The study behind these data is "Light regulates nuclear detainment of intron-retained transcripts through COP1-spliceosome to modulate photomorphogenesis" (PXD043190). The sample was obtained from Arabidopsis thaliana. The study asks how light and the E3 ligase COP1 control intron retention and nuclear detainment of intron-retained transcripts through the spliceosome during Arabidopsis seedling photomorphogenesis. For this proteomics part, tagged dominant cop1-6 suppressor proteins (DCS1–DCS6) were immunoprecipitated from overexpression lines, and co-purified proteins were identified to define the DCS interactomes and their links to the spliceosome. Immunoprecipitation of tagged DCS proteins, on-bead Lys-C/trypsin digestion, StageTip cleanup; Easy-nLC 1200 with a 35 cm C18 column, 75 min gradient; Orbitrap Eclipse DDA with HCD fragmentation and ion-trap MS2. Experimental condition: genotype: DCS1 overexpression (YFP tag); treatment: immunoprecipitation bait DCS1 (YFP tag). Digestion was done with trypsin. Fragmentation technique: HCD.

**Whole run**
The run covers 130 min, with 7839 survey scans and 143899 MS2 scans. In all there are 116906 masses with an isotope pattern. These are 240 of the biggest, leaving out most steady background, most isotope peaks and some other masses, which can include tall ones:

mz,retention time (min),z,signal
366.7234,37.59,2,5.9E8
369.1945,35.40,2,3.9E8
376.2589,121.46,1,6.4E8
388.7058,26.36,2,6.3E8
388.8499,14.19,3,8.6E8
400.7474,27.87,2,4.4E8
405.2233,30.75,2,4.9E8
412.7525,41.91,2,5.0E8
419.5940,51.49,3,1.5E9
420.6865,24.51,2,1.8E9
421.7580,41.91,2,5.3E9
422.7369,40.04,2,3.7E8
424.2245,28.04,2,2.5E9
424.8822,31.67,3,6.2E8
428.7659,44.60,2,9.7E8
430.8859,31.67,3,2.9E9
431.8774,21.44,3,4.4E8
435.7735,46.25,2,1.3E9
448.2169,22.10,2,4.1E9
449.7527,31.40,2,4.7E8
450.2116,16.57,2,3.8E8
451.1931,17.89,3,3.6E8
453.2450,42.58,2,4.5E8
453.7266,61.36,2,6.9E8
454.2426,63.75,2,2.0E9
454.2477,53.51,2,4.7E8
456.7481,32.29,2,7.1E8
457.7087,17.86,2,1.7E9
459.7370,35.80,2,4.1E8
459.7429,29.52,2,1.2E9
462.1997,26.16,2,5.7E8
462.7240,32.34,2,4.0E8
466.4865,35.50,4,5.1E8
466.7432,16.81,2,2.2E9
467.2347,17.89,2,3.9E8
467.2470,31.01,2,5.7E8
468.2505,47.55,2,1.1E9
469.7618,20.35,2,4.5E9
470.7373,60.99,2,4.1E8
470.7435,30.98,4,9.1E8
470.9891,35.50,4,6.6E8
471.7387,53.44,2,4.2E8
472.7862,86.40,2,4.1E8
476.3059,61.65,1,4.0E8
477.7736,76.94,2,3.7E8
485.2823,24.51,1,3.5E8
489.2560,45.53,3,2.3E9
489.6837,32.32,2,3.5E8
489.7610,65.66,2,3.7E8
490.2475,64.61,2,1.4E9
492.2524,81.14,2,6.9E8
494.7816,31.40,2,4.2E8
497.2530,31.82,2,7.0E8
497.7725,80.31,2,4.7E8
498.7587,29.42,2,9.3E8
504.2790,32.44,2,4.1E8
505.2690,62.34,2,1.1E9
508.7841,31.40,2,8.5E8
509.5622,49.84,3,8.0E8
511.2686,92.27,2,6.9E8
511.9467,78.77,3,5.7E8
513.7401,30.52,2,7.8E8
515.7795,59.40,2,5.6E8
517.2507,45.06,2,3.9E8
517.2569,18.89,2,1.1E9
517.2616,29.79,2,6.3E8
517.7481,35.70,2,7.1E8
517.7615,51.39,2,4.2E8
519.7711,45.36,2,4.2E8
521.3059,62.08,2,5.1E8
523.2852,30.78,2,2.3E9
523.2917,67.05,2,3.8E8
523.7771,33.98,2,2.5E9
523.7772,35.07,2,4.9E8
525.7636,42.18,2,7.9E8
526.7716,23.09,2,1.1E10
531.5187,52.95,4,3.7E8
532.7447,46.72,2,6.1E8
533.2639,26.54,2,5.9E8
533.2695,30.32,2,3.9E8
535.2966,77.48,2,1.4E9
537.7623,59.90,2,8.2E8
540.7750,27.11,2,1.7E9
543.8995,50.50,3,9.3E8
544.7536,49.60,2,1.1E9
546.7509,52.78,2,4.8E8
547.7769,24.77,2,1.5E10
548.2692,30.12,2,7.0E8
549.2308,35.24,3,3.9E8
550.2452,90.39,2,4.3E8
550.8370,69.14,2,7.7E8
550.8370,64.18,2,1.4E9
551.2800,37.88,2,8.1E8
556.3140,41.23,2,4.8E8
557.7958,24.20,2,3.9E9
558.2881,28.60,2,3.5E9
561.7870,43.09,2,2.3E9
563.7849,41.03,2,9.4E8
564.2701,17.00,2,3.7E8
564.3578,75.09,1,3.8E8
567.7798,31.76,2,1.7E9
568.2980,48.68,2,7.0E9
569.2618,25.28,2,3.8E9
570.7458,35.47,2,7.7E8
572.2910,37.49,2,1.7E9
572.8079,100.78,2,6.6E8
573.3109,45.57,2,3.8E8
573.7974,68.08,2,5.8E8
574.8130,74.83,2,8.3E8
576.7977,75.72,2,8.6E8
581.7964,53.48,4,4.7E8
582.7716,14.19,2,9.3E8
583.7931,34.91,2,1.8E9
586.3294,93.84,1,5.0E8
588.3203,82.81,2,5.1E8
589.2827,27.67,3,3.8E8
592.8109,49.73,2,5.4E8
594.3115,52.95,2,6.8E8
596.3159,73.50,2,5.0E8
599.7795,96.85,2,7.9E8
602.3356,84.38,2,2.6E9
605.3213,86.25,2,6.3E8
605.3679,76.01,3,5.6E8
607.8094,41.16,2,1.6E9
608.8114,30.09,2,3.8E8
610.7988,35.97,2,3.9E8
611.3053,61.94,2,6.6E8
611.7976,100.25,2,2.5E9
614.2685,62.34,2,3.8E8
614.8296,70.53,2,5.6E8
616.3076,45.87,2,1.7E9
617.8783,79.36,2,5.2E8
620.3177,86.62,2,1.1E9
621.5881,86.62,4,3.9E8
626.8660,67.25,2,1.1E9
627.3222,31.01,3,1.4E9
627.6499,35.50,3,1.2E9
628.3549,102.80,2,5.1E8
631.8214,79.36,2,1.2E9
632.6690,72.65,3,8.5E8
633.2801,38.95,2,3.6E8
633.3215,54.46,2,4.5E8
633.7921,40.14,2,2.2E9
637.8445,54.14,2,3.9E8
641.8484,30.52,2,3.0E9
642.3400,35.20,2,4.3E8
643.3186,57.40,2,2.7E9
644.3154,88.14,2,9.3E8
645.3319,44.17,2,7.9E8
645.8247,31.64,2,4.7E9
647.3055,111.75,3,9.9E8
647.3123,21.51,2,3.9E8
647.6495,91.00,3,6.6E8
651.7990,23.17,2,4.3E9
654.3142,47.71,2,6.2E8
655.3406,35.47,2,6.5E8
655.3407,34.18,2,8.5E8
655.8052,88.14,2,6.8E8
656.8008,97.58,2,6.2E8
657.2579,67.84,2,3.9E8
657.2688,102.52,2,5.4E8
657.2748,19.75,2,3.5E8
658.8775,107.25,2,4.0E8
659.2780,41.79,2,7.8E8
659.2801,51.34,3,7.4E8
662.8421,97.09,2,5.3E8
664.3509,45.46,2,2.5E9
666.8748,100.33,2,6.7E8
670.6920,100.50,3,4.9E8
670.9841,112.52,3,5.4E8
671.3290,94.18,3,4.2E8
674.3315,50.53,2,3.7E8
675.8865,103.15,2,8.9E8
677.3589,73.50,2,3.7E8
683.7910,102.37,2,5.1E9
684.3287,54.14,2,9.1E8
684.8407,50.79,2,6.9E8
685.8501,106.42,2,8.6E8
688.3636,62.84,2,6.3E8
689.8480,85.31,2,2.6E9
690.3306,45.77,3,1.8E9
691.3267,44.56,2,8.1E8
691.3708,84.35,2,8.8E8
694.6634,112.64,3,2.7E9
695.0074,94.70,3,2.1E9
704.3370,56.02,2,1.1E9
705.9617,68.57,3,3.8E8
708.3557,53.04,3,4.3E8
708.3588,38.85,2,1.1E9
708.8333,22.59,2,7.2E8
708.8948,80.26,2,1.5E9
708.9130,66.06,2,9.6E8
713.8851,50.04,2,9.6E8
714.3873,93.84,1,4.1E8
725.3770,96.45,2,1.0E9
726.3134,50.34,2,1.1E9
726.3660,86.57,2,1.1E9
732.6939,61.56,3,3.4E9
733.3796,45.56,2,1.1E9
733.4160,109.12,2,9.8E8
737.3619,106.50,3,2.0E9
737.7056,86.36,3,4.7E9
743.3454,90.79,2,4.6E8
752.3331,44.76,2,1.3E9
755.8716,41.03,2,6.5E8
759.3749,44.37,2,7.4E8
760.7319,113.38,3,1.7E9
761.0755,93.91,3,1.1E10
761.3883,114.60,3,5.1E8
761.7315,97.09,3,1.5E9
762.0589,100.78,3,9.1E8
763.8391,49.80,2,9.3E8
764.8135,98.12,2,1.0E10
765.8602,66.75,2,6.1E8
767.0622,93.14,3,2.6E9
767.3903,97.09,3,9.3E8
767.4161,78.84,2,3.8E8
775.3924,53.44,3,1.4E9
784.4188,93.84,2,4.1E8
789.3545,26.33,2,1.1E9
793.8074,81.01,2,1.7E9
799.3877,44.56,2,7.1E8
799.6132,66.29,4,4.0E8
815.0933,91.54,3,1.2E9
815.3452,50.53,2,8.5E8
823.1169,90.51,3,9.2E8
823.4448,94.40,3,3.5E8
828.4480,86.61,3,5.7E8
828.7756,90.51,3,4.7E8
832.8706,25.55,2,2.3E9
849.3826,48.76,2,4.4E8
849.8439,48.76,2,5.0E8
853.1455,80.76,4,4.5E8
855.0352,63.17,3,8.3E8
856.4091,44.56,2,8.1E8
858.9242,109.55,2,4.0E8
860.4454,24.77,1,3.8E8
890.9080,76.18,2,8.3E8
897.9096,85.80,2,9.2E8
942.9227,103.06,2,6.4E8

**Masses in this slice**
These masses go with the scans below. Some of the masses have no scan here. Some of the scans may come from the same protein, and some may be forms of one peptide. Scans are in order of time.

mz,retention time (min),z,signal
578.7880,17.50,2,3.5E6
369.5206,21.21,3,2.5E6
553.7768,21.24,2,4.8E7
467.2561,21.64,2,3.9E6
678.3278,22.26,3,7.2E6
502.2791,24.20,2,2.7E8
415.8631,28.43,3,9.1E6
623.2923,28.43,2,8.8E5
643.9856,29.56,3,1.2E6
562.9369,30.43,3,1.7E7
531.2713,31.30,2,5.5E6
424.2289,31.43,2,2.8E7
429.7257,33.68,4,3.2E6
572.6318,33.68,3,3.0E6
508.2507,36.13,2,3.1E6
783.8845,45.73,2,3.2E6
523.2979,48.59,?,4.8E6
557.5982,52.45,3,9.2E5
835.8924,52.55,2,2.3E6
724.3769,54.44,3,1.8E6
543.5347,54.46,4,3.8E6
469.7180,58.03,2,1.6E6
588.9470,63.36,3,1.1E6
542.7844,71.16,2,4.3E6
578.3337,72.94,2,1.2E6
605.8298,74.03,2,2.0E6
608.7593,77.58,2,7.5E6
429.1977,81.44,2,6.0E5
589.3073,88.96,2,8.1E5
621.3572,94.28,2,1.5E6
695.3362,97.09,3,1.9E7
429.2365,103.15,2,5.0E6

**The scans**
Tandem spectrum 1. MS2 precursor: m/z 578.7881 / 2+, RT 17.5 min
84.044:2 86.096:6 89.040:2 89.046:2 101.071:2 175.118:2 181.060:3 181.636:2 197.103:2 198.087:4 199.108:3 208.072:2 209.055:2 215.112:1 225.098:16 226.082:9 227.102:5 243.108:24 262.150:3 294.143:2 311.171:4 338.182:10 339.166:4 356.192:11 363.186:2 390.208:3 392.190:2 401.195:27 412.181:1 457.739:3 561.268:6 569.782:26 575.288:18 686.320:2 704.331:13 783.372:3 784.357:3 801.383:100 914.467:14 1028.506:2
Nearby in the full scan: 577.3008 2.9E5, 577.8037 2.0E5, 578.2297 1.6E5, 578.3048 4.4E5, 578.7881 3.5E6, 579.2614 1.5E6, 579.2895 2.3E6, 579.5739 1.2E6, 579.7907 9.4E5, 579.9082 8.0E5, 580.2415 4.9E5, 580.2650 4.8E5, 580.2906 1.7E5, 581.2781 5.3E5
Plausible peptides:
1. QNLPEGQQSR (99%)
Protein: Rhodanese-like domain-containing protein 14, chloroplastic (At4g27700, Q94A65)
Assigned peaks: 84.044 imm. E-H2O; 86.096 imm. L/I; 101.071 a1; 175.118 y1; 199.108 int(PE-CO); 215.112 a2; 225.098 b2-H2O; 226.082 b2-NH3; 227.102 int(PE); 243.108 b2; 262.150 y2; 338.182 b3-H2O; 339.166 b3-NH3; 356.192 b3; 390.208 y3; 392.190 y7-H2O(2+); 401.195 y7(2+); 412.181 int(PEGQ); 457.739 y8(2+); 569.782 precursor-H2O(2+); 575.288 y5; 686.320 y6-H2O; 704.331 y6; 783.372 y7-H2O; 784.357 y7-NH3; 801.383 y7; 914.467 y8; 1028.506 y9

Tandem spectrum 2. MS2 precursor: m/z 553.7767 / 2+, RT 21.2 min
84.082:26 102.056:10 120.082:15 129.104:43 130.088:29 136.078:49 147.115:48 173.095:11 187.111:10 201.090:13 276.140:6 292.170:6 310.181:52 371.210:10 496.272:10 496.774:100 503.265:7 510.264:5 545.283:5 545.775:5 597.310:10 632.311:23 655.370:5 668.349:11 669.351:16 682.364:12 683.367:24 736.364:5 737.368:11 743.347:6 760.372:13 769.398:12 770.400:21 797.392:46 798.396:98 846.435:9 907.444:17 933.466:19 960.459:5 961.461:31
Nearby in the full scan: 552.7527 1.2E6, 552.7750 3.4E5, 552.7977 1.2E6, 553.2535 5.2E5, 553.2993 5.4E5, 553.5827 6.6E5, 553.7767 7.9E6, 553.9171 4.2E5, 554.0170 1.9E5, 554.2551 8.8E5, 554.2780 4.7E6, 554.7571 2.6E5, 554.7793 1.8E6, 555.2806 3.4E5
Plausible peptides:
1. DVRPEAEYK (99%)
Protein: Rhodanese-like domain-containing protein 14, chloroplastic (At4g27700, Q94A65)
Assigned peaks: 84.082 imm. K-NH3; 102.056 imm. E; 129.104 y1-H2O; 130.088 y1-NH3; 136.078 imm. Y; 147.115 y1; 187.111 a2; 292.170 y2-H2O; 310.181 y2; 371.210 b3; 496.272 y8(2+); 510.264 y4; 597.310 b5; 668.349 b6; 736.364 y6; 769.398 a7; 797.392 b7; 960.459 b8

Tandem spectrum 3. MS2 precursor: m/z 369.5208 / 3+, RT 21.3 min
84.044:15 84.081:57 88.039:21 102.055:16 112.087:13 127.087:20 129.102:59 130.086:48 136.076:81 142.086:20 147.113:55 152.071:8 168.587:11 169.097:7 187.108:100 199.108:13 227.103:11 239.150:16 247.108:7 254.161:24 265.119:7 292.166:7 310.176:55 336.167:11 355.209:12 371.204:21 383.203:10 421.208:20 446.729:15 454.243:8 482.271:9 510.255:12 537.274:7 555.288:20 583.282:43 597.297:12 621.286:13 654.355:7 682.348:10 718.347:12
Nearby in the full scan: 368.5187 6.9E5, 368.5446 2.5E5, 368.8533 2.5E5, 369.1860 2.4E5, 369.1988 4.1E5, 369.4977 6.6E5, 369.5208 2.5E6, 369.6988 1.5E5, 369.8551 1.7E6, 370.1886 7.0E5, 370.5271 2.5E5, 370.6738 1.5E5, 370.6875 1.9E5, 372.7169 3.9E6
The same neutral mass as scan 2, in a different charge state and at about the same time. The peaks in common include scan 2's b3, b5, y1, y2 and y4.
Plausible peptides:
1. DVRPEAEYK (99%)
Protein: Rhodanese-like domain-containing protein 14, chloroplastic (At4g27700, Q94A65)
Assigned peaks: 84.044 imm. E-H2O; 84.081 imm. K-NH3; 88.039 a1; 102.055 imm. E; 112.087 imm. R-NH3; 129.102 y1-H2O; 130.086 y1-NH3; 136.076 imm. Y; 147.113 y1; 187.108 a2; 199.108 int(PE-CO); 227.103 int(PE); 254.161 int(RP); 292.166 y2-H2O; 310.176 y2; 371.204 b3; 383.203 int(RPE); 421.208 y3-H2O; 446.729 y7(2+); 454.243 int(RPEA); 482.271 int(VRPE); 510.255 y4; 597.297 b5; 621.286 y5-H2O; 718.347 y6-H2O

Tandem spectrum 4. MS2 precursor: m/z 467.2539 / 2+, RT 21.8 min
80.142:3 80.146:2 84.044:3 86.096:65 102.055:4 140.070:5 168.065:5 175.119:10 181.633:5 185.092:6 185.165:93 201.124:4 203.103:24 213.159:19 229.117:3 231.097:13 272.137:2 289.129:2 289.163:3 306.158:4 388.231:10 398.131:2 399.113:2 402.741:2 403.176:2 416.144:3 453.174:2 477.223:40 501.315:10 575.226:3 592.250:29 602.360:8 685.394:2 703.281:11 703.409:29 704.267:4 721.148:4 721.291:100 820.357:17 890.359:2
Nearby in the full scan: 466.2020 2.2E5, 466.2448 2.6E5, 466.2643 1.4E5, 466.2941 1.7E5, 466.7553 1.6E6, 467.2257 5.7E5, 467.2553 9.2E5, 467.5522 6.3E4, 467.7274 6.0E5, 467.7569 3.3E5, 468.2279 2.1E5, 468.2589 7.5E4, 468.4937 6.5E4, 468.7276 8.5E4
Plausible peptides:
1. TETTLVNR (98%)
Protein: ARF guanine-nucleotide exchange factor GNOM (GN, Q42510)
Assigned peaks: 84.044 imm. E-H2O; 86.096 imm. L/I; 102.055 imm. E; 175.119 y1; 203.103 a2; 231.097 b2; 272.137 y2-NH3; 289.163 y2; 388.231 y3; 501.315 y4; 602.360 y5; 685.394 y6-H2O; 703.409 y6

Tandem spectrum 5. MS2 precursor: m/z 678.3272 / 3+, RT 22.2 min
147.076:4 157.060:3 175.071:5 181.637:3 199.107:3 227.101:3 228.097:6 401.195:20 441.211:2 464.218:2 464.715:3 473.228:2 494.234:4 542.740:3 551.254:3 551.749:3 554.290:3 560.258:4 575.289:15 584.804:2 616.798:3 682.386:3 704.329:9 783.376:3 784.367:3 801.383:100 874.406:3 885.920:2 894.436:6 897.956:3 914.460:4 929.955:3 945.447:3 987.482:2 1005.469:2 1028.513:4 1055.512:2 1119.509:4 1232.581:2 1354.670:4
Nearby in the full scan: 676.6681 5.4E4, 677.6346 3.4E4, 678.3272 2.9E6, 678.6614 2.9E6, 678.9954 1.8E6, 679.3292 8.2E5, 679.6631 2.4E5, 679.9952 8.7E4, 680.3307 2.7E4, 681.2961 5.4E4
Against scan 1, this peptide measures about 876.40 Da heavier. Recurring here: that scan's y5, y6, y7, y7(2+), y8 and y9. Shifted by that mass: scan 1's b2 to 1119.509 (b11 here), b3 to 1232.581 (b12 here).
Plausible peptides:
1. SSAGTM(+15.99)KPTQNLPEGQQSR (90%)
Protein: Rhodanese-like domain-containing protein 14, chloroplastic (At4g27700, Q94A65)
Assigned peaks: 147.076 a2; 157.060 b2-H2O; 175.071 b2; 199.107 int(PT); 227.101 int(PE); 228.097 b3-H2O; 401.195 y7(2+); 441.211 int(PTQN); 494.234 b10-H2O(2+); 551.254 b11-H2O(2+); 551.749 b11-NH3(2+); 554.290 int(PTQNL); 560.258 b11(2+); 575.289 y5; 616.798 b12(2+); 704.329 y6; 783.376 y7-H2O; 801.383 y7; 885.920 y16-NH3(2+); 894.436 y16(2+); 897.956 y17-CH4SO(2+); 914.460 y8; 929.955 y17(2+); 1005.469 b10; 1028.513 y9; 1055.512 b11-CH4SO; 1119.509 b11; 1232.581 b12; 1354.670 y12

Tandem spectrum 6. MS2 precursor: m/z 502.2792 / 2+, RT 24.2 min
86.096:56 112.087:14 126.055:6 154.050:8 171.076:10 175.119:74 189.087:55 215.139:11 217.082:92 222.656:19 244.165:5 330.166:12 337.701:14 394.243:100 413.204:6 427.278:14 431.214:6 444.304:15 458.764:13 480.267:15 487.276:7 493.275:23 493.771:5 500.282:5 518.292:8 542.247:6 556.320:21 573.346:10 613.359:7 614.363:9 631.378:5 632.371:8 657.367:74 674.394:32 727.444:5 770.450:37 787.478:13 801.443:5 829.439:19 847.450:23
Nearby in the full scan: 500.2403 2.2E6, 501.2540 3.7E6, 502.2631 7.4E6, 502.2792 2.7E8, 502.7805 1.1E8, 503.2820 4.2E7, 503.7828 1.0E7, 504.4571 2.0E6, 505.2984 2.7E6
Plausible peptides:
1. SEITELRR (99%)
Protein: Keratin, type I cytoskeletal 10 (KRT10, P13645, Homo sapiens) (or a close relative), a common contaminant
Assigned peaks: 86.096 imm. L/I; 112.087 imm. R-NH3; 175.119 y1; 189.087 a2; 215.139 int(IT); 217.082 b2; 330.166 b3; 337.701 y5(2+); 394.243 y6(2+); 413.204 b4-H2O; 427.278 y3-NH3; 431.214 b4; 444.304 y3; 458.764 y7(2+); 493.275 precursor-H2O(2+); 493.771 precursor-NH3(2+); 500.282 int(TELR); 542.247 b5-H2O; 556.320 y4-NH3; 573.346 y4; 657.367 y5-NH3; 674.394 y5; 770.450 y6-NH3; 787.478 y6; 801.443 a7; 829.439 b7

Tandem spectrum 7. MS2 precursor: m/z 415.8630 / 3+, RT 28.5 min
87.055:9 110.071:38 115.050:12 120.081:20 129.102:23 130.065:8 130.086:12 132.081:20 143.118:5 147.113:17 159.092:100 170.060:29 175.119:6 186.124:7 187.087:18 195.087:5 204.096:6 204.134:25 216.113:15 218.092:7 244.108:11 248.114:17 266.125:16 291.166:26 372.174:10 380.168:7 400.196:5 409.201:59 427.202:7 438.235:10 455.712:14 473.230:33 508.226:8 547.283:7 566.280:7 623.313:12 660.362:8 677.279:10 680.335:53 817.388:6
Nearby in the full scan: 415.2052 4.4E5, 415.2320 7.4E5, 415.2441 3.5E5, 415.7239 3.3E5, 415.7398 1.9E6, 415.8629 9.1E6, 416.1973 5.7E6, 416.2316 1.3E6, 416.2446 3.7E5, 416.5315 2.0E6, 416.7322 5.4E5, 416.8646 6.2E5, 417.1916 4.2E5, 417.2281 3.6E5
Plausible peptides:
1. GGWGAHGGGAFSGK (99%)
Protein: S-adenosylmethionine synthase 3 (METK3, Q9SJL8) (or a close relative)
Assigned peaks: 87.055 a2; 110.071 imm. H; 115.050 b2; 120.081 imm. F; 129.102 y1-H2O; 130.086 y1-NH3; 147.113 y1; 159.092 imm. W; 186.124 y2-H2O; 195.087 int(HG); 204.134 y2; 216.113 int(GW-CO); 244.108 int(GW); 266.125 int(GAH); 291.166 y3; 400.196 y9-H2O(2+); 409.201 y9(2+); 438.235 y4; 473.230 y11(2+); 623.313 y7; 680.335 y8; 817.388 y9

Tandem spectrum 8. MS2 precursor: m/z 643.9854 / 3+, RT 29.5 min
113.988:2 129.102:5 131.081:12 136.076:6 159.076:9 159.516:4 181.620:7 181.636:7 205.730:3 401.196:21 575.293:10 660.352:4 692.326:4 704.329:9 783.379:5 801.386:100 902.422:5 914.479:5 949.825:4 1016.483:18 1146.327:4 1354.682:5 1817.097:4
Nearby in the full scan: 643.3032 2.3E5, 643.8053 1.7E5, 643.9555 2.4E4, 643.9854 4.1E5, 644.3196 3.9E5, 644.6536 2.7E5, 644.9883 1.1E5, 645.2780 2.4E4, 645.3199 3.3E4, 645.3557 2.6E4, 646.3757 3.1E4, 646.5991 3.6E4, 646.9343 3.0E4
Compared with scan 1, the neutral mass is about 773.37 Da heavier. Recurring here: scan 1's y5, y6, y7, y7(2+) and y8. Shifted by that mass: that scan's b2 to 1016.483 (b10 here).
Plausible peptides:
1. SAGTMKPTQNLPEGQQSR (90%)
Protein: Rhodanese-like domain-containing protein 14, chloroplastic (At4g27700, Q94A65)
Assigned peaks: 131.081 a2; 159.076 b2; 401.196 y7(2+); 575.293 y5; 704.329 y6; 783.379 y7-H2O; 801.386 y7; 914.479 y8; 1016.483 b10; 1354.682 y12

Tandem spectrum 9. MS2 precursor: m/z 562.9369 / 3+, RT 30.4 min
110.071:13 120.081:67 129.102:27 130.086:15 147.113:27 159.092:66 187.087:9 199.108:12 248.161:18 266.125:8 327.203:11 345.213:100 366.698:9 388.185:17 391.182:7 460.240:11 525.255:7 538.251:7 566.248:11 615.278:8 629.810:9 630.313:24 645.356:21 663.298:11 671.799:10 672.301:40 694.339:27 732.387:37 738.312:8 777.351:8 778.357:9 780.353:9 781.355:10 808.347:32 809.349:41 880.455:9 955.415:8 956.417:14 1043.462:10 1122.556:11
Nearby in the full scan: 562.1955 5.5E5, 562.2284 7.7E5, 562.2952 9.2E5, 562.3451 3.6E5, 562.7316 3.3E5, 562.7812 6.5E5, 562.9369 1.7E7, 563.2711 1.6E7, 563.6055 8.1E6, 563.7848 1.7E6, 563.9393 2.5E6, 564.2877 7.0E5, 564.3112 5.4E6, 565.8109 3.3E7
Against scan 7, this peptide measures about 441.22 Da heavier. Recurring here: that scan's y1. Shifted by that mass, divided by the ion's charge: scan 7's y2 to 645.356 (y6 here), y3 to 732.387 (y7 here), y9(2+) to 629.810 (y13(2+) here).
Plausible peptides:
1. GGWGAHGGGAFSGKDPTK (99%)
Protein: S-adenosylmethionine synthase 3 (METK3, Q9SJL8) (or a close relative)
Assigned peaks: 110.071 imm. H; 120.081 imm. F; 129.102 y1-H2O; 130.086 y1-NH3; 147.113 y1; 159.092 imm. W; 199.108 int(PT); 248.161 y2; 266.125 int(GAH); 327.203 y3-H2O; 345.213 y3; 366.698 y7(2+); 388.185 int(SGKD); 460.240 y4; 538.251 a6; 566.248 b6; 629.810 y13(2+); 645.356 y6; 671.799 b15(2+); 732.387 y7; 780.353 a10; 808.347 b10; 955.415 b11

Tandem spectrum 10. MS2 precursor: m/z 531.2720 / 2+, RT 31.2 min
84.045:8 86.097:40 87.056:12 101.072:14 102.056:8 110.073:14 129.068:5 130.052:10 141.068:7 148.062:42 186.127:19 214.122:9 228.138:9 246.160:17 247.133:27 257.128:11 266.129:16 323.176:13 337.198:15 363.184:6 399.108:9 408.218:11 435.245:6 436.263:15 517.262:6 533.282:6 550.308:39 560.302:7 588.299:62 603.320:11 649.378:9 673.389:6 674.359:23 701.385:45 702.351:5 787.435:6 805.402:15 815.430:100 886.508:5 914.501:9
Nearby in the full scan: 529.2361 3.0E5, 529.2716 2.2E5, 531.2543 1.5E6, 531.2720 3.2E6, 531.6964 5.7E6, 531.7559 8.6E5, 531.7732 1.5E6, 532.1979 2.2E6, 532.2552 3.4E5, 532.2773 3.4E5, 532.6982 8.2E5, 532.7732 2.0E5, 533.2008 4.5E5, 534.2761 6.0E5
Plausible peptides:
1. AGHPPGAINVE (99%)
Protein: Rhodanese-like domain-containing protein 14, chloroplastic (At4g27700, Q94A65)
Assigned peaks: 84.045 imm. E-H2O; 86.097 imm. L/I; 87.056 imm. N; 101.072 a2; 102.056 imm. E; 110.073 imm. H; 129.068 b2; 130.052 y1-H2O; 148.062 y1; 186.127 int(NV-CO); 214.122 int(NV); 228.138 int(IN); 247.133 y2; 266.129 b3; 323.176 int(PPGA); 363.184 b4; 408.218 b9(2+); 436.263 int(PPGAI); 517.262 b6; 550.308 int(PPGAIN); 560.302 a7; 588.299 b7; 673.389 a8; 701.385 b8; 787.435 a9; 815.430 b9; 886.508 a10; 914.501 b10

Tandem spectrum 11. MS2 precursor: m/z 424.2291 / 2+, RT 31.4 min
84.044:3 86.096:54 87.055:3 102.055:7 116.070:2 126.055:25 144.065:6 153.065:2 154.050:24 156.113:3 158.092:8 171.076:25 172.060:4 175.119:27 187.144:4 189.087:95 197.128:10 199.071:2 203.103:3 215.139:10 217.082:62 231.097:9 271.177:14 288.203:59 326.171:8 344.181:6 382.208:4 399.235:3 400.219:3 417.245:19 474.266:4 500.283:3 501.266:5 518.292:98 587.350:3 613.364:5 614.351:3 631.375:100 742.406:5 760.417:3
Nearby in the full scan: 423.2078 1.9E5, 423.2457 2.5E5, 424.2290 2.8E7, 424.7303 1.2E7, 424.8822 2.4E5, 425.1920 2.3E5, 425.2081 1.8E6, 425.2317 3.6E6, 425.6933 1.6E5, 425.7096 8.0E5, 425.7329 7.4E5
Compared with scan 6, this peptide measures about 156.10 Da lighter. Recurring here: scan 6's b2 and y1. Shifted by that mass: that scan's y3 to 288.203 (y2 here), y4 to 417.245 (y3 here), y5 to 518.292 (y4 here), y6 to 631.375 (y5 here).
Plausible peptides:
1. SEITELR (99%)
Protein: Keratin, type I cytoskeletal 10 (KRT10, P13645, Homo sapiens) (or a close relative), a common contaminant
Assigned peaks: 84.044 imm. E-H2O; 86.096 imm. L/I; 102.055 imm. E; 158.092 y1-NH3; 175.119 y1; 187.144 int(IT-CO); 189.087 a2; 197.128 int(IT-H2O); 199.071 b2-H2O; 203.103 int(TE-CO); 215.139 int(IT); 217.082 b2; 231.097 int(TE); 271.177 y2-NH3; 288.203 y2; 326.171 int(EIT-H2O); 344.181 int(EIT); 399.235 y3-H2O; 400.219 y3-NH3; 417.245 y3; 500.283 y4-H2O; 501.266 y4-NH3; 518.292 y4; 613.364 y5-H2O; 614.351 y5-NH3; 631.375 y5; 742.406 y6-H2O; 760.417 y6

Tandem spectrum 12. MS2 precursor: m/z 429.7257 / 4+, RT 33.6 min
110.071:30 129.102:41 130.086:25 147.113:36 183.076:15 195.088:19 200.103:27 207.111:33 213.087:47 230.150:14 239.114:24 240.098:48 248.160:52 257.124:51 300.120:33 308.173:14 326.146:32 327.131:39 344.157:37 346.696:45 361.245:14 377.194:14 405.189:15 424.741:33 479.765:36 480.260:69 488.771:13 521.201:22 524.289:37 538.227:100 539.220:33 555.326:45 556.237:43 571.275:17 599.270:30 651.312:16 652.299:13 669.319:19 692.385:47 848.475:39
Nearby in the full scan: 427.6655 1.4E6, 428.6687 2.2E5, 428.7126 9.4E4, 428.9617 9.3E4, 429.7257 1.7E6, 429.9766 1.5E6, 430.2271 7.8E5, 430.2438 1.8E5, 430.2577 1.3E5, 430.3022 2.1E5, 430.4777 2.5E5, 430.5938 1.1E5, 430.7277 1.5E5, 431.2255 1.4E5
Plausible peptides:
1. QQSPDIAQGVHGHLTK (99%)
Protein: S-adenosylmethionine synthase 3 (METK3, Q9SJL8) (or a close relative)
Assigned peaks: 110.071 imm. H; 129.102 y1-H2O; 130.086 y1-NH3; 147.113 y1; 195.088 int(HG); 200.103 int(AQ); 213.087 int(PD); 230.150 y2-H2O; 239.114 b2-H2O; 240.098 b2-NH3; 248.160 y2; 257.124 b2; 300.120 int(SPD); 308.173 int(GHL); 326.146 b3-H2O; 327.131 b3-NH3; 344.157 b3; 346.696 y6(2+); 361.245 y3; 424.741 y8(2+); 479.765 y9-H2O(2+); 480.260 y9-NH3(2+); 488.771 y9(2+); 524.289 y10(2+); 538.227 b5-H2O; 555.326 y5; 556.237 b5; 651.312 b6-H2O; 652.299 b6-NH3; 669.319 b6; 692.385 y6; 848.475 y8

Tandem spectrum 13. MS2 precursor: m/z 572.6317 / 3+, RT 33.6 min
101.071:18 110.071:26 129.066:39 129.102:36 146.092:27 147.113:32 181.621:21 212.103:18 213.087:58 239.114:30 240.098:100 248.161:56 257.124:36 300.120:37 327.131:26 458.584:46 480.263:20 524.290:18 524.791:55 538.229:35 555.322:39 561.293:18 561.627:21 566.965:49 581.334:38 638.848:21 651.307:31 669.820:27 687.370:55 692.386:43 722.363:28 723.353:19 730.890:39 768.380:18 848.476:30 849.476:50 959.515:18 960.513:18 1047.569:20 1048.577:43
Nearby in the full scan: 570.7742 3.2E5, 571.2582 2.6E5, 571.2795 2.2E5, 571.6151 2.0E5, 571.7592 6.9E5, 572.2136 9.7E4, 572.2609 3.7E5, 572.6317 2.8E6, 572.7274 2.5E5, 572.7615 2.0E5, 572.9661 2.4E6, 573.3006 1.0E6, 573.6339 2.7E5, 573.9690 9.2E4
Same neutral mass as scan 12, at another charge and at about the same time. The peaks in common include that scan's b2, y1, y2, y5, y6, y8 and y10(2+).
Plausible peptides:
1. QQSPDIAQGVHGHLTK (90%)
Protein: S-adenosylmethionine synthase 3 (METK3, Q9SJL8) (or a close relative)
Assigned peaks: 101.071 a1; 110.071 imm. H; 129.102 y1-H2O; 147.113 y1; 213.087 int(PD); 239.114 b2-H2O; 240.098 b2-NH3; 248.161 y2; 257.124 b2; 300.120 int(SPD); 327.131 b3-NH3; 480.263 y9-NH3(2+); 524.290 y10(2+); 538.229 b5-H2O; 555.322 y5; 566.965 precursor-NH3(3+); 651.307 b6-H2O; 669.820 b13-NH3(2+); 692.386 y6; 848.476 y8; 959.515 y9-NH3; 960.513 y9-NH3 iso1; 1047.569 y10

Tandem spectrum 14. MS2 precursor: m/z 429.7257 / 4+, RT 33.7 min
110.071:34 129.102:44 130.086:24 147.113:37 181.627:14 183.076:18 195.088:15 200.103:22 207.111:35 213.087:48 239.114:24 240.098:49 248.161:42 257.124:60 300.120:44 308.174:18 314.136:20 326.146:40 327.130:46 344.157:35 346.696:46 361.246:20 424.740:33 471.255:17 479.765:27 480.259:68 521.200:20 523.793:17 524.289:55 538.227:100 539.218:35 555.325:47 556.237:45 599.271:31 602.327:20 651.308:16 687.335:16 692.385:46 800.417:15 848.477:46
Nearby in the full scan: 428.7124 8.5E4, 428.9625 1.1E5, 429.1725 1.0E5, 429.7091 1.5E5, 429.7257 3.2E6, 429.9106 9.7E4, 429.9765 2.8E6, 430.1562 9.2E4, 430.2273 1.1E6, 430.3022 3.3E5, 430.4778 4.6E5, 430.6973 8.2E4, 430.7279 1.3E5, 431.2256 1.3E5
Same precursor as scan 12 and at about the same time. Recurring here: scan 12's y2, y3, y5, y6, y6(2+), y8, y8(2+) and y10(2+).
Plausible peptides:
1. QQSPDIAQGVHGHLTK (99%)
Protein: S-adenosylmethionine synthase 3 (METK3, Q9SJL8) (or a close relative)
Assigned peaks: 110.071 imm. H; 129.102 y1-H2O; 130.086 y1-NH3; 147.113 y1; 195.088 int(HG); 200.103 int(AQ); 213.087 int(PD); 239.114 b2-H2O; 240.098 b2-NH3; 248.161 y2; 257.124 b2; 300.120 int(SPD); 308.174 int(GHL); 326.146 b3-H2O; 327.130 b3-NH3; 344.157 b3; 346.696 y6(2+); 361.246 y3; 424.740 y8(2+); 479.765 y9-H2O(2+); 480.259 y9-NH3(2+); 524.289 y10(2+); 538.227 b5-H2O; 555.325 y5; 556.237 b5; 651.308 b6-H2O; 692.385 y6; 848.477 y8

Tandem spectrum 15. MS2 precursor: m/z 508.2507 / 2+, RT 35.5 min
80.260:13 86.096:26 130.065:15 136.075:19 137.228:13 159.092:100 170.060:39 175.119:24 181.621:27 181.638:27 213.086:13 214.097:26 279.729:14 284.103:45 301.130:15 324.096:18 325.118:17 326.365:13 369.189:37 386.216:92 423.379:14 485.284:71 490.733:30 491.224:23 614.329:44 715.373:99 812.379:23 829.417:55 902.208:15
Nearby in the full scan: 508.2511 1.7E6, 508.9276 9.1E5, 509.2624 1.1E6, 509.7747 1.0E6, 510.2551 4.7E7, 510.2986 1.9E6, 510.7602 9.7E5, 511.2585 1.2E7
Plausible peptides:
1. WNTEVPNR (99%)
Protein: D-ribulose kinase (XK1, Q8L794)
Assigned peaks: 159.092 imm. W; 175.119 y1; 284.103 b2-NH3; 301.130 b2; 369.189 y3-NH3; 386.216 y3; 485.284 y4; 614.329 y5; 715.373 y6; 829.417 y7

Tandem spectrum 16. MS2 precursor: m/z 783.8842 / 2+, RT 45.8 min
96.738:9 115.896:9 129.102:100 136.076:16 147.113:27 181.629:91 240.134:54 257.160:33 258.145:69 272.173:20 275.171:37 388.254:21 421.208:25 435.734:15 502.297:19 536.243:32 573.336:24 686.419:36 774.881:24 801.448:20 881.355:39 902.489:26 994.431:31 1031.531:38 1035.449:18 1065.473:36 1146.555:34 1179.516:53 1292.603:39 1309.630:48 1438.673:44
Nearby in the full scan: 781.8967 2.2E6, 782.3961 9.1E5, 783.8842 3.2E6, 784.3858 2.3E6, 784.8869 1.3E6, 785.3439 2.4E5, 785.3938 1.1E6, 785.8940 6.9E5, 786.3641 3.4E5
Plausible peptides:
1. KEYDETDLANIQK (99%)
Protein: F9L1.21 protein (At1g15270, Q9XI42)
Assigned peaks: 129.102 y1-H2O; 136.076 imm. Y; 147.113 y1; 240.134 b2-H2O; 257.160 y2-H2O; 258.145 b2; 275.171 y2; 388.254 y3; 421.208 b3; 502.297 y4; 536.243 b4; 573.336 y5; 686.419 y6; 774.881 precursor-H2O(2+); 801.448 y7; 881.355 b7; 902.489 y8; 994.431 b8; 1031.531 y9; 1065.473 b9; 1146.555 y10; 1179.516 b10; 1292.603 b11; 1309.630 y11; 1438.673 y12

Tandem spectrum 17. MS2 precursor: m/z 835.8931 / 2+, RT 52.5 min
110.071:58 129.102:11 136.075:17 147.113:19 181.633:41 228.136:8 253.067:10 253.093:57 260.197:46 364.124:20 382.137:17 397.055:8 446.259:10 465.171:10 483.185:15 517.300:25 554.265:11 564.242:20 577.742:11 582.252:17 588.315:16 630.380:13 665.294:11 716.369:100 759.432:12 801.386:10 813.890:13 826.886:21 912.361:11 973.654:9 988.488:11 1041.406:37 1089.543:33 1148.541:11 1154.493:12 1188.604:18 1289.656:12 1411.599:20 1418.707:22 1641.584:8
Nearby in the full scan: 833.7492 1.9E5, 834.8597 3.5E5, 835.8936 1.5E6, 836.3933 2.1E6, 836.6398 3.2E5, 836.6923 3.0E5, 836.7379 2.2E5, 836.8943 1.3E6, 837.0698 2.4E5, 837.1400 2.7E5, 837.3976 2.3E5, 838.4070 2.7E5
Plausible peptides:
1. HDETVTNDEIAADLK (99%)
Protein: S-adenosylmethionine synthase 3 (METK3, Q9SJL8) (or a close relative)
Assigned peaks: 110.071 imm. H; 129.102 y1-H2O; 147.113 y1; 253.093 b2; 260.197 y2; 364.124 b3-H2O; 382.137 b3; 446.259 y4; 465.171 b4-H2O; 483.185 b4; 517.300 y5; 564.242 b5-H2O; 577.742 b10(2+); 582.252 b5; 630.380 y6; 665.294 b6-H2O; 759.432 y7; 826.886 precursor-H2O(2+); 912.361 b8; 988.488 y9; 1041.406 b9; 1089.543 y10; 1154.493 b10; 1188.604 y11; 1289.656 y12; 1411.599 b13; 1418.707 y13

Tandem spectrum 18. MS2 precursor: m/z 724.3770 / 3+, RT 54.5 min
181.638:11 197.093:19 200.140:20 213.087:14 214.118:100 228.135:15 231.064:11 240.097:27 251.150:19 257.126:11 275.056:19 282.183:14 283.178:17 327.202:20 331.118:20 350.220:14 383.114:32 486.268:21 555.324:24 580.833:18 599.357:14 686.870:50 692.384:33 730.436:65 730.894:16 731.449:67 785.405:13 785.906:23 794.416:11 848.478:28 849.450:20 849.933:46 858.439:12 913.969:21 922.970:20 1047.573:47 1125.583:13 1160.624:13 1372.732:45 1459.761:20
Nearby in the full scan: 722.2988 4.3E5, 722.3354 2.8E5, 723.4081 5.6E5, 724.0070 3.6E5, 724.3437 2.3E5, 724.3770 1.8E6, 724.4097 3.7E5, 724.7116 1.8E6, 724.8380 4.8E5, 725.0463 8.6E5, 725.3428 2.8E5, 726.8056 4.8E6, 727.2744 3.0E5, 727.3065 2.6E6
Against scan 12, the neutral mass is about 455.24 Da heavier. The peaks in common include scan 12's y5, y6 and y8.
Plausible peptides:
1. VNIEQQSPDIAQGVHGHLTK (99%)
Protein: S-adenosylmethionine synthase 3 (METK3, Q9SJL8) (or a close relative)
Assigned peaks: 197.093 b2-NH3; 200.140 int(NI-CO); 213.087 int(PD); 214.118 b2; 228.135 int(NI); 251.150 int(HL); 257.126 int(QQ); 327.202 b3; 555.324 y5; 580.833 y11(2+); 686.870 y13(2+); 692.384 y6; 785.405 y15-H2O(2+); 785.906 y15-NH3(2+); 794.416 y15(2+); 848.478 y8; 849.933 y16-NH3(2+); 858.439 y16(2+); 913.969 y17-H2O(2+); 922.970 y17(2+); 1047.573 y10; 1372.732 y13; 1459.761 y14

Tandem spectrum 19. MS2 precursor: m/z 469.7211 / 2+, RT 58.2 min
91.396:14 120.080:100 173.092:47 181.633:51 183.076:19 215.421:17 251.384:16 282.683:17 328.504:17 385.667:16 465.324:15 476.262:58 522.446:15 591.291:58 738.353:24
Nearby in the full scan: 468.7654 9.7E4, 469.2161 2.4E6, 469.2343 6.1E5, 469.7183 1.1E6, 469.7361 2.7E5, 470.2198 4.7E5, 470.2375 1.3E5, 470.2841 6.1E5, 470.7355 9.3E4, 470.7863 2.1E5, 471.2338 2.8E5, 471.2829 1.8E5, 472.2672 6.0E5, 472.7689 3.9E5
Plausible peptides:
1. EAFDFRPG (99%)
Protein: S-adenosylmethionine synthase 3 (METK3, Q9SJL8)
Assigned peaks: 120.080 imm. F; 173.092 y2; 183.076 b2-H2O; 476.262 y4; 591.291 y5; 738.353 y6

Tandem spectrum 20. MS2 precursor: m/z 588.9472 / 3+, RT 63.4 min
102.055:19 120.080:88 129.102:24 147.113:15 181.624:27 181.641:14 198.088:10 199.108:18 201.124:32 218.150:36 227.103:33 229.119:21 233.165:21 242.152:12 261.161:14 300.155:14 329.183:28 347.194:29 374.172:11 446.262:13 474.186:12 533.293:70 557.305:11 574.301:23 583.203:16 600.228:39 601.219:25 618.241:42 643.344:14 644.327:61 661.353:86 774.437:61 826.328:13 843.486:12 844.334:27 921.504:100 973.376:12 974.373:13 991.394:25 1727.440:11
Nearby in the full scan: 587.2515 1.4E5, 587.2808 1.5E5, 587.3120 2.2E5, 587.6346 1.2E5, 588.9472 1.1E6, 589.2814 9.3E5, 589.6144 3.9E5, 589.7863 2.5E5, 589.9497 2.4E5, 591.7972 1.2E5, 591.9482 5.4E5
Plausible peptides:
1. SGTEENPEFIQSVEAK (99%)
Protein: Rhodanese-like domain-containing protein 14, chloroplastic (At4g27700, Q94A65)
Assigned peaks: 102.055 imm. E; 120.080 imm. F; 129.102 y1-H2O; 147.113 y1; 199.108 int(PE-CO); 201.124 y2-NH3; 218.150 y2; 227.103 int(PE); 229.119 int(VE); 233.165 int(FI-CO); 242.152 int(IQ); 261.161 int(FI); 300.155 int(VEA); 329.183 y3-H2O; 347.194 y3; 374.172 int(PEF); 446.262 y4; 474.186 int(TEEN); 533.293 y5; 574.301 y10(2+); 600.228 b6-H2O; 618.241 b6; 643.344 y6-H2O; 644.327 y6-NH3; 661.353 y6; 774.437 y7; 826.328 b8-H2O; 844.334 b8; 921.504 y8; 974.373 b9-NH3; 991.394 b9

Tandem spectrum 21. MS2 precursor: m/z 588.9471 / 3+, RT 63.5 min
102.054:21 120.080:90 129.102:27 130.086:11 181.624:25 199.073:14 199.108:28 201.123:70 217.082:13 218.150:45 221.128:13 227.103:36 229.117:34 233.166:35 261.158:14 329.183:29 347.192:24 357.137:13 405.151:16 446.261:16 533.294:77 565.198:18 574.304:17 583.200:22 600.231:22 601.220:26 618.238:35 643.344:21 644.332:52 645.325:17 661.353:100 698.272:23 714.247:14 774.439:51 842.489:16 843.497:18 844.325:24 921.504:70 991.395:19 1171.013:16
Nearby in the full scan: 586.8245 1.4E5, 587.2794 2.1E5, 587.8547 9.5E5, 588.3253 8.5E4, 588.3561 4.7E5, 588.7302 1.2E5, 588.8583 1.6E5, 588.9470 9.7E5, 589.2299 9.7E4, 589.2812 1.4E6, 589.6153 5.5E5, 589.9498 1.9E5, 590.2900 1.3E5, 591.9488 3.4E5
The same precursor as scan 20 and at about the same time. Recurring here: that scan's y2, y3, y4, y5, y6, y7, y8 and y10(2+).
Plausible peptides:
1. SGTEENPEFIQSVEAK (99%)
Protein: Rhodanese-like domain-containing protein 14, chloroplastic (At4g27700, Q94A65)
Assigned peaks: 102.054 imm. E; 120.080 imm. F; 129.102 y1-H2O; 130.086 y1-NH3; 199.108 int(PE-CO); 201.123 y2-NH3; 218.150 y2; 227.103 int(PE); 229.117 int(VE); 233.166 int(FI-CO); 261.158 int(FI); 329.183 y3-H2O; 347.192 y3; 357.137 b4-H2O; 446.261 y4; 533.294 y5; 574.304 y10(2+); 600.231 b6-H2O; 618.238 b6; 643.344 y6-H2O; 644.332 y6-NH3; 661.353 y6; 698.272 b7-NH3; 774.439 y7; 844.325 b8; 921.504 y8; 991.395 b9

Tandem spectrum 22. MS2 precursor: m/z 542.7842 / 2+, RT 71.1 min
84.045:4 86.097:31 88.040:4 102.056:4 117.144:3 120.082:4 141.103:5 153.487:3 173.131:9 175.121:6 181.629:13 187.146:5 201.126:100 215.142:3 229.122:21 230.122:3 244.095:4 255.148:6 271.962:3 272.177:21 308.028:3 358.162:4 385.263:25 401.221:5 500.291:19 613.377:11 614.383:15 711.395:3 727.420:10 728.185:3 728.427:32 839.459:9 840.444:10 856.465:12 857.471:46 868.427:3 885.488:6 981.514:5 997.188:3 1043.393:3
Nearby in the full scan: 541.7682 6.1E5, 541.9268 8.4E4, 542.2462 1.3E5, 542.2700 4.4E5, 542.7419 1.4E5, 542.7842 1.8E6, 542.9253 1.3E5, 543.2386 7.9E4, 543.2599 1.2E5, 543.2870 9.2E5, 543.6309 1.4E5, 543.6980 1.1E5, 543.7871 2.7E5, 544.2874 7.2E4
Plausible peptides:
1. DIENLDLPR (99%)
Protein: UDP-N-acetylglucosamine diphosphorylase 1 (GLCNAC1PUT1, Q940S3) (or a close relative)
Assigned peaks: 84.045 imm. E-H2O; 86.097 imm. L/I; 88.040 a1; 102.056 imm. E; 175.121 y1; 201.126 a2; 229.122 b2; 244.095 int(EN); 255.148 y2-NH3; 272.177 y2; 358.162 b3; 385.263 y3; 500.291 y4; 613.377 y5; 727.420 y6; 856.465 y7

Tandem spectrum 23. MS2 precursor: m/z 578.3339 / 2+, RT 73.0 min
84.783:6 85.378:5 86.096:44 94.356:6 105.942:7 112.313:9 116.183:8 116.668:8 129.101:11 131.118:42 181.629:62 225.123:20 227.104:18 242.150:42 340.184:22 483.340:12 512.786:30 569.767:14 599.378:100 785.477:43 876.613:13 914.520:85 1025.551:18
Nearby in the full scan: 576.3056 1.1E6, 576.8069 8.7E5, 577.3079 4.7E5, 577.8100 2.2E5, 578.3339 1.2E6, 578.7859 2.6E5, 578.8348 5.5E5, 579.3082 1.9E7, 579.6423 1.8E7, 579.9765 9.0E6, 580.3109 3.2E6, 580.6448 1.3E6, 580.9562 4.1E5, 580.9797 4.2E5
Plausible peptides:
1. LQESVPELLK (90%)
Protein: ARF guanine-nucleotide exchange factor GNOM (GN, Q42510)
Assigned peaks: 86.096 imm. L/I; 129.101 y1-H2O; 225.123 b2-NH3; 227.104 int(PE); 242.150 b2; 340.184 int(PEL); 512.786 y9-H2O(2+); 599.378 y5; 785.477 y7; 914.520 y8; 1025.551 y9-NH3

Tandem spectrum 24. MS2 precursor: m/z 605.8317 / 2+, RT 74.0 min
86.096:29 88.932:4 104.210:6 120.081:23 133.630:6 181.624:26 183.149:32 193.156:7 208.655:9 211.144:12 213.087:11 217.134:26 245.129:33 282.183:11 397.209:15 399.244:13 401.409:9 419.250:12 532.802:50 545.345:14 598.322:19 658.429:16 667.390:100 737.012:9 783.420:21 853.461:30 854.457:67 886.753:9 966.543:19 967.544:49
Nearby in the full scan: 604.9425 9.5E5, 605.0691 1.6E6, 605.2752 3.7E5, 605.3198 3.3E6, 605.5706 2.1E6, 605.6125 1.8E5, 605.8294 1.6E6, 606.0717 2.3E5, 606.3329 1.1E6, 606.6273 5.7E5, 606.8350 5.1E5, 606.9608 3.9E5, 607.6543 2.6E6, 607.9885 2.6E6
Plausible peptides:
1. FPIADPNLAPR (90%)
Protein: D-ribulose kinase (XK1, Q8L794)
Assigned peaks: 86.096 imm. L/I; 120.081 imm. F; 217.134 a2; 245.129 b2; 282.183 int(PIA); 397.209 int(PIAD); 667.390 y6; 853.461 y8; 966.543 y9

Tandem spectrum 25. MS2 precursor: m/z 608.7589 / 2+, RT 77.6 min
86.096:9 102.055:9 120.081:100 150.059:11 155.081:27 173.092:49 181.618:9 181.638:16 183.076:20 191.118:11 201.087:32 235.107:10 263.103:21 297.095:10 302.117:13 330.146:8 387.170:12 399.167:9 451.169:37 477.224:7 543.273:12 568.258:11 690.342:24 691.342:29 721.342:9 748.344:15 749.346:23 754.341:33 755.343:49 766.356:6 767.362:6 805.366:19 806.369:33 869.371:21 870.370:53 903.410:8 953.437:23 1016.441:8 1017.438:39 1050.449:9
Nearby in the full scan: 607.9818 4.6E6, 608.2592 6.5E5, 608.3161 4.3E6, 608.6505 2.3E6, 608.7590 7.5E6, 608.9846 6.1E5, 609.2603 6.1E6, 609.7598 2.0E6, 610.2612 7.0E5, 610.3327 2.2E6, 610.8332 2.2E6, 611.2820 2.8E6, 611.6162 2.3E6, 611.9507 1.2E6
Compared with scan 19, this peptide measures about 278.08 Da heavier. Moved by the same mass: that scan's y2 to 451.169 (y4 here), y4 to 754.341 (y6 here), y5 to 869.371 (y7 here), y6 to 1016.441 (y8 here).
Plausible peptides:
1. EAFDFRPGM(+15.99)M (95%)
Protein: S-adenosylmethionine synthase 3 (METK3, Q9SJL8)
Assigned peaks: 102.055 a1; 120.081 imm. F; 150.059 y1; 155.081 int(PG); 173.092 a2; 183.076 b2-H2O; 201.087 b2; 235.107 int(FD-CO); 263.103 int(FD); 297.095 y2; 302.117 int(PGM(+15.99)); 330.146 b3-H2O; 387.170 y4-CH4SO; 451.169 y4; 543.273 y5-CH4SO; 690.342 y6-CH4SO; 748.344 b6-H2O; 754.341 y6; 766.356 b6; 805.366 y7-CH4SO; 869.371 y7; 903.410 b8-NH3; 1016.441 y8; 1050.449 b9-NH3

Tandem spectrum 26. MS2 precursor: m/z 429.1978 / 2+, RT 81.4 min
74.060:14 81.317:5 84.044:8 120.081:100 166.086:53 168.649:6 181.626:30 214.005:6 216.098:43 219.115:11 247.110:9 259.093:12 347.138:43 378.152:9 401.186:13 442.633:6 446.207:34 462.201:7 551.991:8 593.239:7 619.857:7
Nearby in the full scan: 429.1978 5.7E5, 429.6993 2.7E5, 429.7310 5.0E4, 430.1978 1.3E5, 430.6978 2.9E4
Plausible peptides:
1. TNMVM(+15.99)VF (95%)
Protein: S-adenosylmethionine synthase 3 (METK3, Q9SJL8) (or a close relative)
Assigned peaks: 74.060 a1; 120.081 imm. F; 166.086 y1; 216.098 b2; 219.115 int(VM(+15.99)-CO); 247.110 int(VM(+15.99)); 347.138 b3; 378.152 int(MVM(+15.99)); 446.207 b4; 593.239 b5

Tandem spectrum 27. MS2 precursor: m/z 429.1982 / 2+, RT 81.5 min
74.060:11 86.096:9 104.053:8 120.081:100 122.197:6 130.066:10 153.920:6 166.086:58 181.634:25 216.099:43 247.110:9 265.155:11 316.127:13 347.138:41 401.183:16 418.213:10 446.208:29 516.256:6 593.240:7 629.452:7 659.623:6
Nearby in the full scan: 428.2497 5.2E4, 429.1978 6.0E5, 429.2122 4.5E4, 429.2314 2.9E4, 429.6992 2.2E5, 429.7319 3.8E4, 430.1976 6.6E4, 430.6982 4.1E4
The same precursor as scan 26 and at about the same time. Recurring here: scan 26's b2, b3, b4, b5 and y1.
Plausible peptides:
1. TNMVM(+15.99)VF (99%)
Protein: S-adenosylmethionine synthase 3 (METK3, Q9SJL8) (or a close relative)
Assigned peaks: 74.060 a1; 104.053 imm. M; 120.081 imm. F; 166.086 y1; 216.099 b2; 247.110 int(VM(+15.99)); 265.155 y2; 347.138 b3; 418.213 a4; 446.208 b4; 593.240 b5

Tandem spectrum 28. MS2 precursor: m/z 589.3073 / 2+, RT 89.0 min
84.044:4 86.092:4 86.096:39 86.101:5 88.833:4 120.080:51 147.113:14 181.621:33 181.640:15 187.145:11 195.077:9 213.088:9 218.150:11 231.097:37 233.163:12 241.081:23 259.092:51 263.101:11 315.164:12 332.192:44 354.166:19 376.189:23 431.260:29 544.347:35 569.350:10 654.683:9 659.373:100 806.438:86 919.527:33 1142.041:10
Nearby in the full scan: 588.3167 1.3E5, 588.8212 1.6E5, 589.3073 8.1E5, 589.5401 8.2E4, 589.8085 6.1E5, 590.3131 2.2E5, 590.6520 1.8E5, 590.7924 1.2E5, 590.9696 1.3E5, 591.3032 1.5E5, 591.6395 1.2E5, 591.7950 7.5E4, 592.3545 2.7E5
Plausible peptides:
1. EELFDLVNAK (99%)
Protein: Potassium transporter 3 (POT3, Q9FE38)
Assigned peaks: 84.044 imm. E-H2O; 86.096 imm. L/I; 120.080 imm. F; 147.113 y1; 218.150 y2; 231.097 a2; 241.081 b2-H2O; 259.092 b2; 263.101 int(FD); 315.164 y3-NH3; 332.192 y3; 354.166 b3-H2O; 376.189 int(LFD); 431.260 y4; 544.347 y5; 659.373 y6; 806.438 y7; 919.527 y8

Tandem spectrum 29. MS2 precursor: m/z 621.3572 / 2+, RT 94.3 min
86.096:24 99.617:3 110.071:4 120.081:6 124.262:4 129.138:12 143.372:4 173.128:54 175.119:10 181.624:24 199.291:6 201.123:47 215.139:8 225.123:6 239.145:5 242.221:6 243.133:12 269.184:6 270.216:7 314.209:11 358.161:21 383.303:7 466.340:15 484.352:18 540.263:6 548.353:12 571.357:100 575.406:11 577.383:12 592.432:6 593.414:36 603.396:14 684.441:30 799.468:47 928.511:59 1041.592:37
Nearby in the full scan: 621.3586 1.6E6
Plausible peptides:
1. SLLEDIPVTVR (99%)
Protein: D-ribulose kinase (XK1, Q8L794)
Assigned peaks: 86.096 imm. L/I; 173.128 a2; 175.119 y1; 201.123 b2; 215.139 int(LE-CO); 225.123 int(LE-H2O); 243.133 int(LE); 314.209 b3; 358.161 int(LED); 540.263 b5-H2O; 571.357 y5; 684.441 y6; 799.468 y7; 928.511 y8; 1041.592 y9

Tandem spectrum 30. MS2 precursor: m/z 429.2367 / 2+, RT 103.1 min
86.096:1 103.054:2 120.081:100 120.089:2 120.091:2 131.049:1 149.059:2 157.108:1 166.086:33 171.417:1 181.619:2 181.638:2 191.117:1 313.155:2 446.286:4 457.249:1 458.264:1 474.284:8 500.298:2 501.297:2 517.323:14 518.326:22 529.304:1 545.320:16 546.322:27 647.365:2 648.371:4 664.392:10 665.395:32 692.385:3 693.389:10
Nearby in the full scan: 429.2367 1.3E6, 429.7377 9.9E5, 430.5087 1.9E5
Plausible peptides:
1. RLGFAFF (85%)
Protein: Rhodanese-like domain-containing protein 14, chloroplastic (At4g27700, Q94A65)
Assigned peaks: 86.096 imm. L/I; 120.081 imm. F; 166.086 y1; 313.155 y2; 446.286 a4; 474.284 b4; 517.323 a5; 545.320 b5; 664.392 a6; 692.385 b6

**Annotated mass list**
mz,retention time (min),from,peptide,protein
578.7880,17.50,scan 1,QNLPEGQQSR,At4g27700
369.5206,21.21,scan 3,DVRPEAEYK,At4g27700
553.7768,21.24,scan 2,DVRPEAEYK,At4g27700
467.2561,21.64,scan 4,TETTLVNR,GN
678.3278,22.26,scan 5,SSAGTM(+15.99)KPTQNLPEGQQSR,At4g27700
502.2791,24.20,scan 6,SEITELRR,"KRT10 of Homo sapiens (or a close relative), a contaminant"
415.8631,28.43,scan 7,GGWGAHGGGAFSGK,METK3 (or a close relative)
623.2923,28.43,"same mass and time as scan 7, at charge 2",GGWGAHGGGAFSGK,METK3 (or a close relative)
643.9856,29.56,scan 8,SAGTMKPTQNLPEGQQSR,At4g27700
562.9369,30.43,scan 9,GGWGAHGGGAFSGKDPTK,METK3 (or a close relative)
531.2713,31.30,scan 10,AGHPPGAINVE,At4g27700
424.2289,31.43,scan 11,SEITELR,"KRT10 of Homo sapiens (or a close relative), a contaminant"
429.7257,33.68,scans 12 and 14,QQSPDIAQGVHGHLTK,METK3 (or a close relative)
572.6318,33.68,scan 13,QQSPDIAQGVHGHLTK,METK3 (or a close relative)
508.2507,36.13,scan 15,WNTEVPNR,XK1
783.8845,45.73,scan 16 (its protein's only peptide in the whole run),KEYDETDLANIQK,F9L1.21 protein (Q9XI42) (rests on one peptide)
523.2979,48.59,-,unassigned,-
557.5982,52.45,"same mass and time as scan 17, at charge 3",HDETVTNDEIAADLK,METK3 (or a close relative)
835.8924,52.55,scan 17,HDETVTNDEIAADLK,METK3 (or a close relative)
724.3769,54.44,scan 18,VNIEQQSPDIAQGVHGHLTK,METK3 (or a close relative)
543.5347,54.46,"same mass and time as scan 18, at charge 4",VNIEQQSPDIAQGVHGHLTK,METK3 (or a close relative)
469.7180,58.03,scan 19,EAFDFRPG,METK3
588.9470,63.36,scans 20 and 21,SGTEENPEFIQSVEAK,At4g27700
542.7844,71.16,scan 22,DIENLDLPR,GLCNAC1PUT1 (or a close relative)
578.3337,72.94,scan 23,LQESVPELLK,GN
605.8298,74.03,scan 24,FPIADPNLAPR,XK1
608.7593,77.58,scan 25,EAFDFRPGM(+15.99)M,METK3
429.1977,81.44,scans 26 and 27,TNMVM(+15.99)VF,METK3 (or a close relative)
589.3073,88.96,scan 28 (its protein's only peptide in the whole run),EELFDLVNAK,POT3 (rests on one peptide)
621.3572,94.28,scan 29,SLLEDIPVTVR,XK1
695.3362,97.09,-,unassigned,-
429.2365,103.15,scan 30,RLGFAFF,At4g27700

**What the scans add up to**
- Scans 1, 2, 3, 5, 8, 10, 20, 21 and 30: 7 peptides of Rhodanese-like domain-containing protein 14, chloroplastic (At4g27700, Q94A65). These scans cover residues 95-114, 130-136, 140-155 and 167-185 of its 224 residues.
- Scans 4 and 23: 2 peptides of ARF guanine-nucleotide exchange factor GNOM (GN, Q42510). These scans cover residues 232-239 and 1372-1381 of its 1451 residues.
- Scans 6 and 11: 2 peptides of Keratin, type I cytoskeletal 10 (KRT10, P13645, Homo sapiens), a common contaminant. These scans cover residues 363-370 of its 584 residues.
- Scans 7, 9, 12, 13, 14, 17, 18, 19, 25, 26 and 27: 8 peptides of S-adenosylmethionine synthase 3 (METK3, Q9SJL8). These scans cover residues 48-54, 94-113, 197-211, 260-277 and 339-348 of its 390 residues. 6 of the peptides could also come from a close relative.
- Scans 15, 24 and 29: 3 peptides of D-ribulose kinase (XK1, Q8L794). These scans cover residues 106-116, 183-190 and 377-387 of its 478 residues.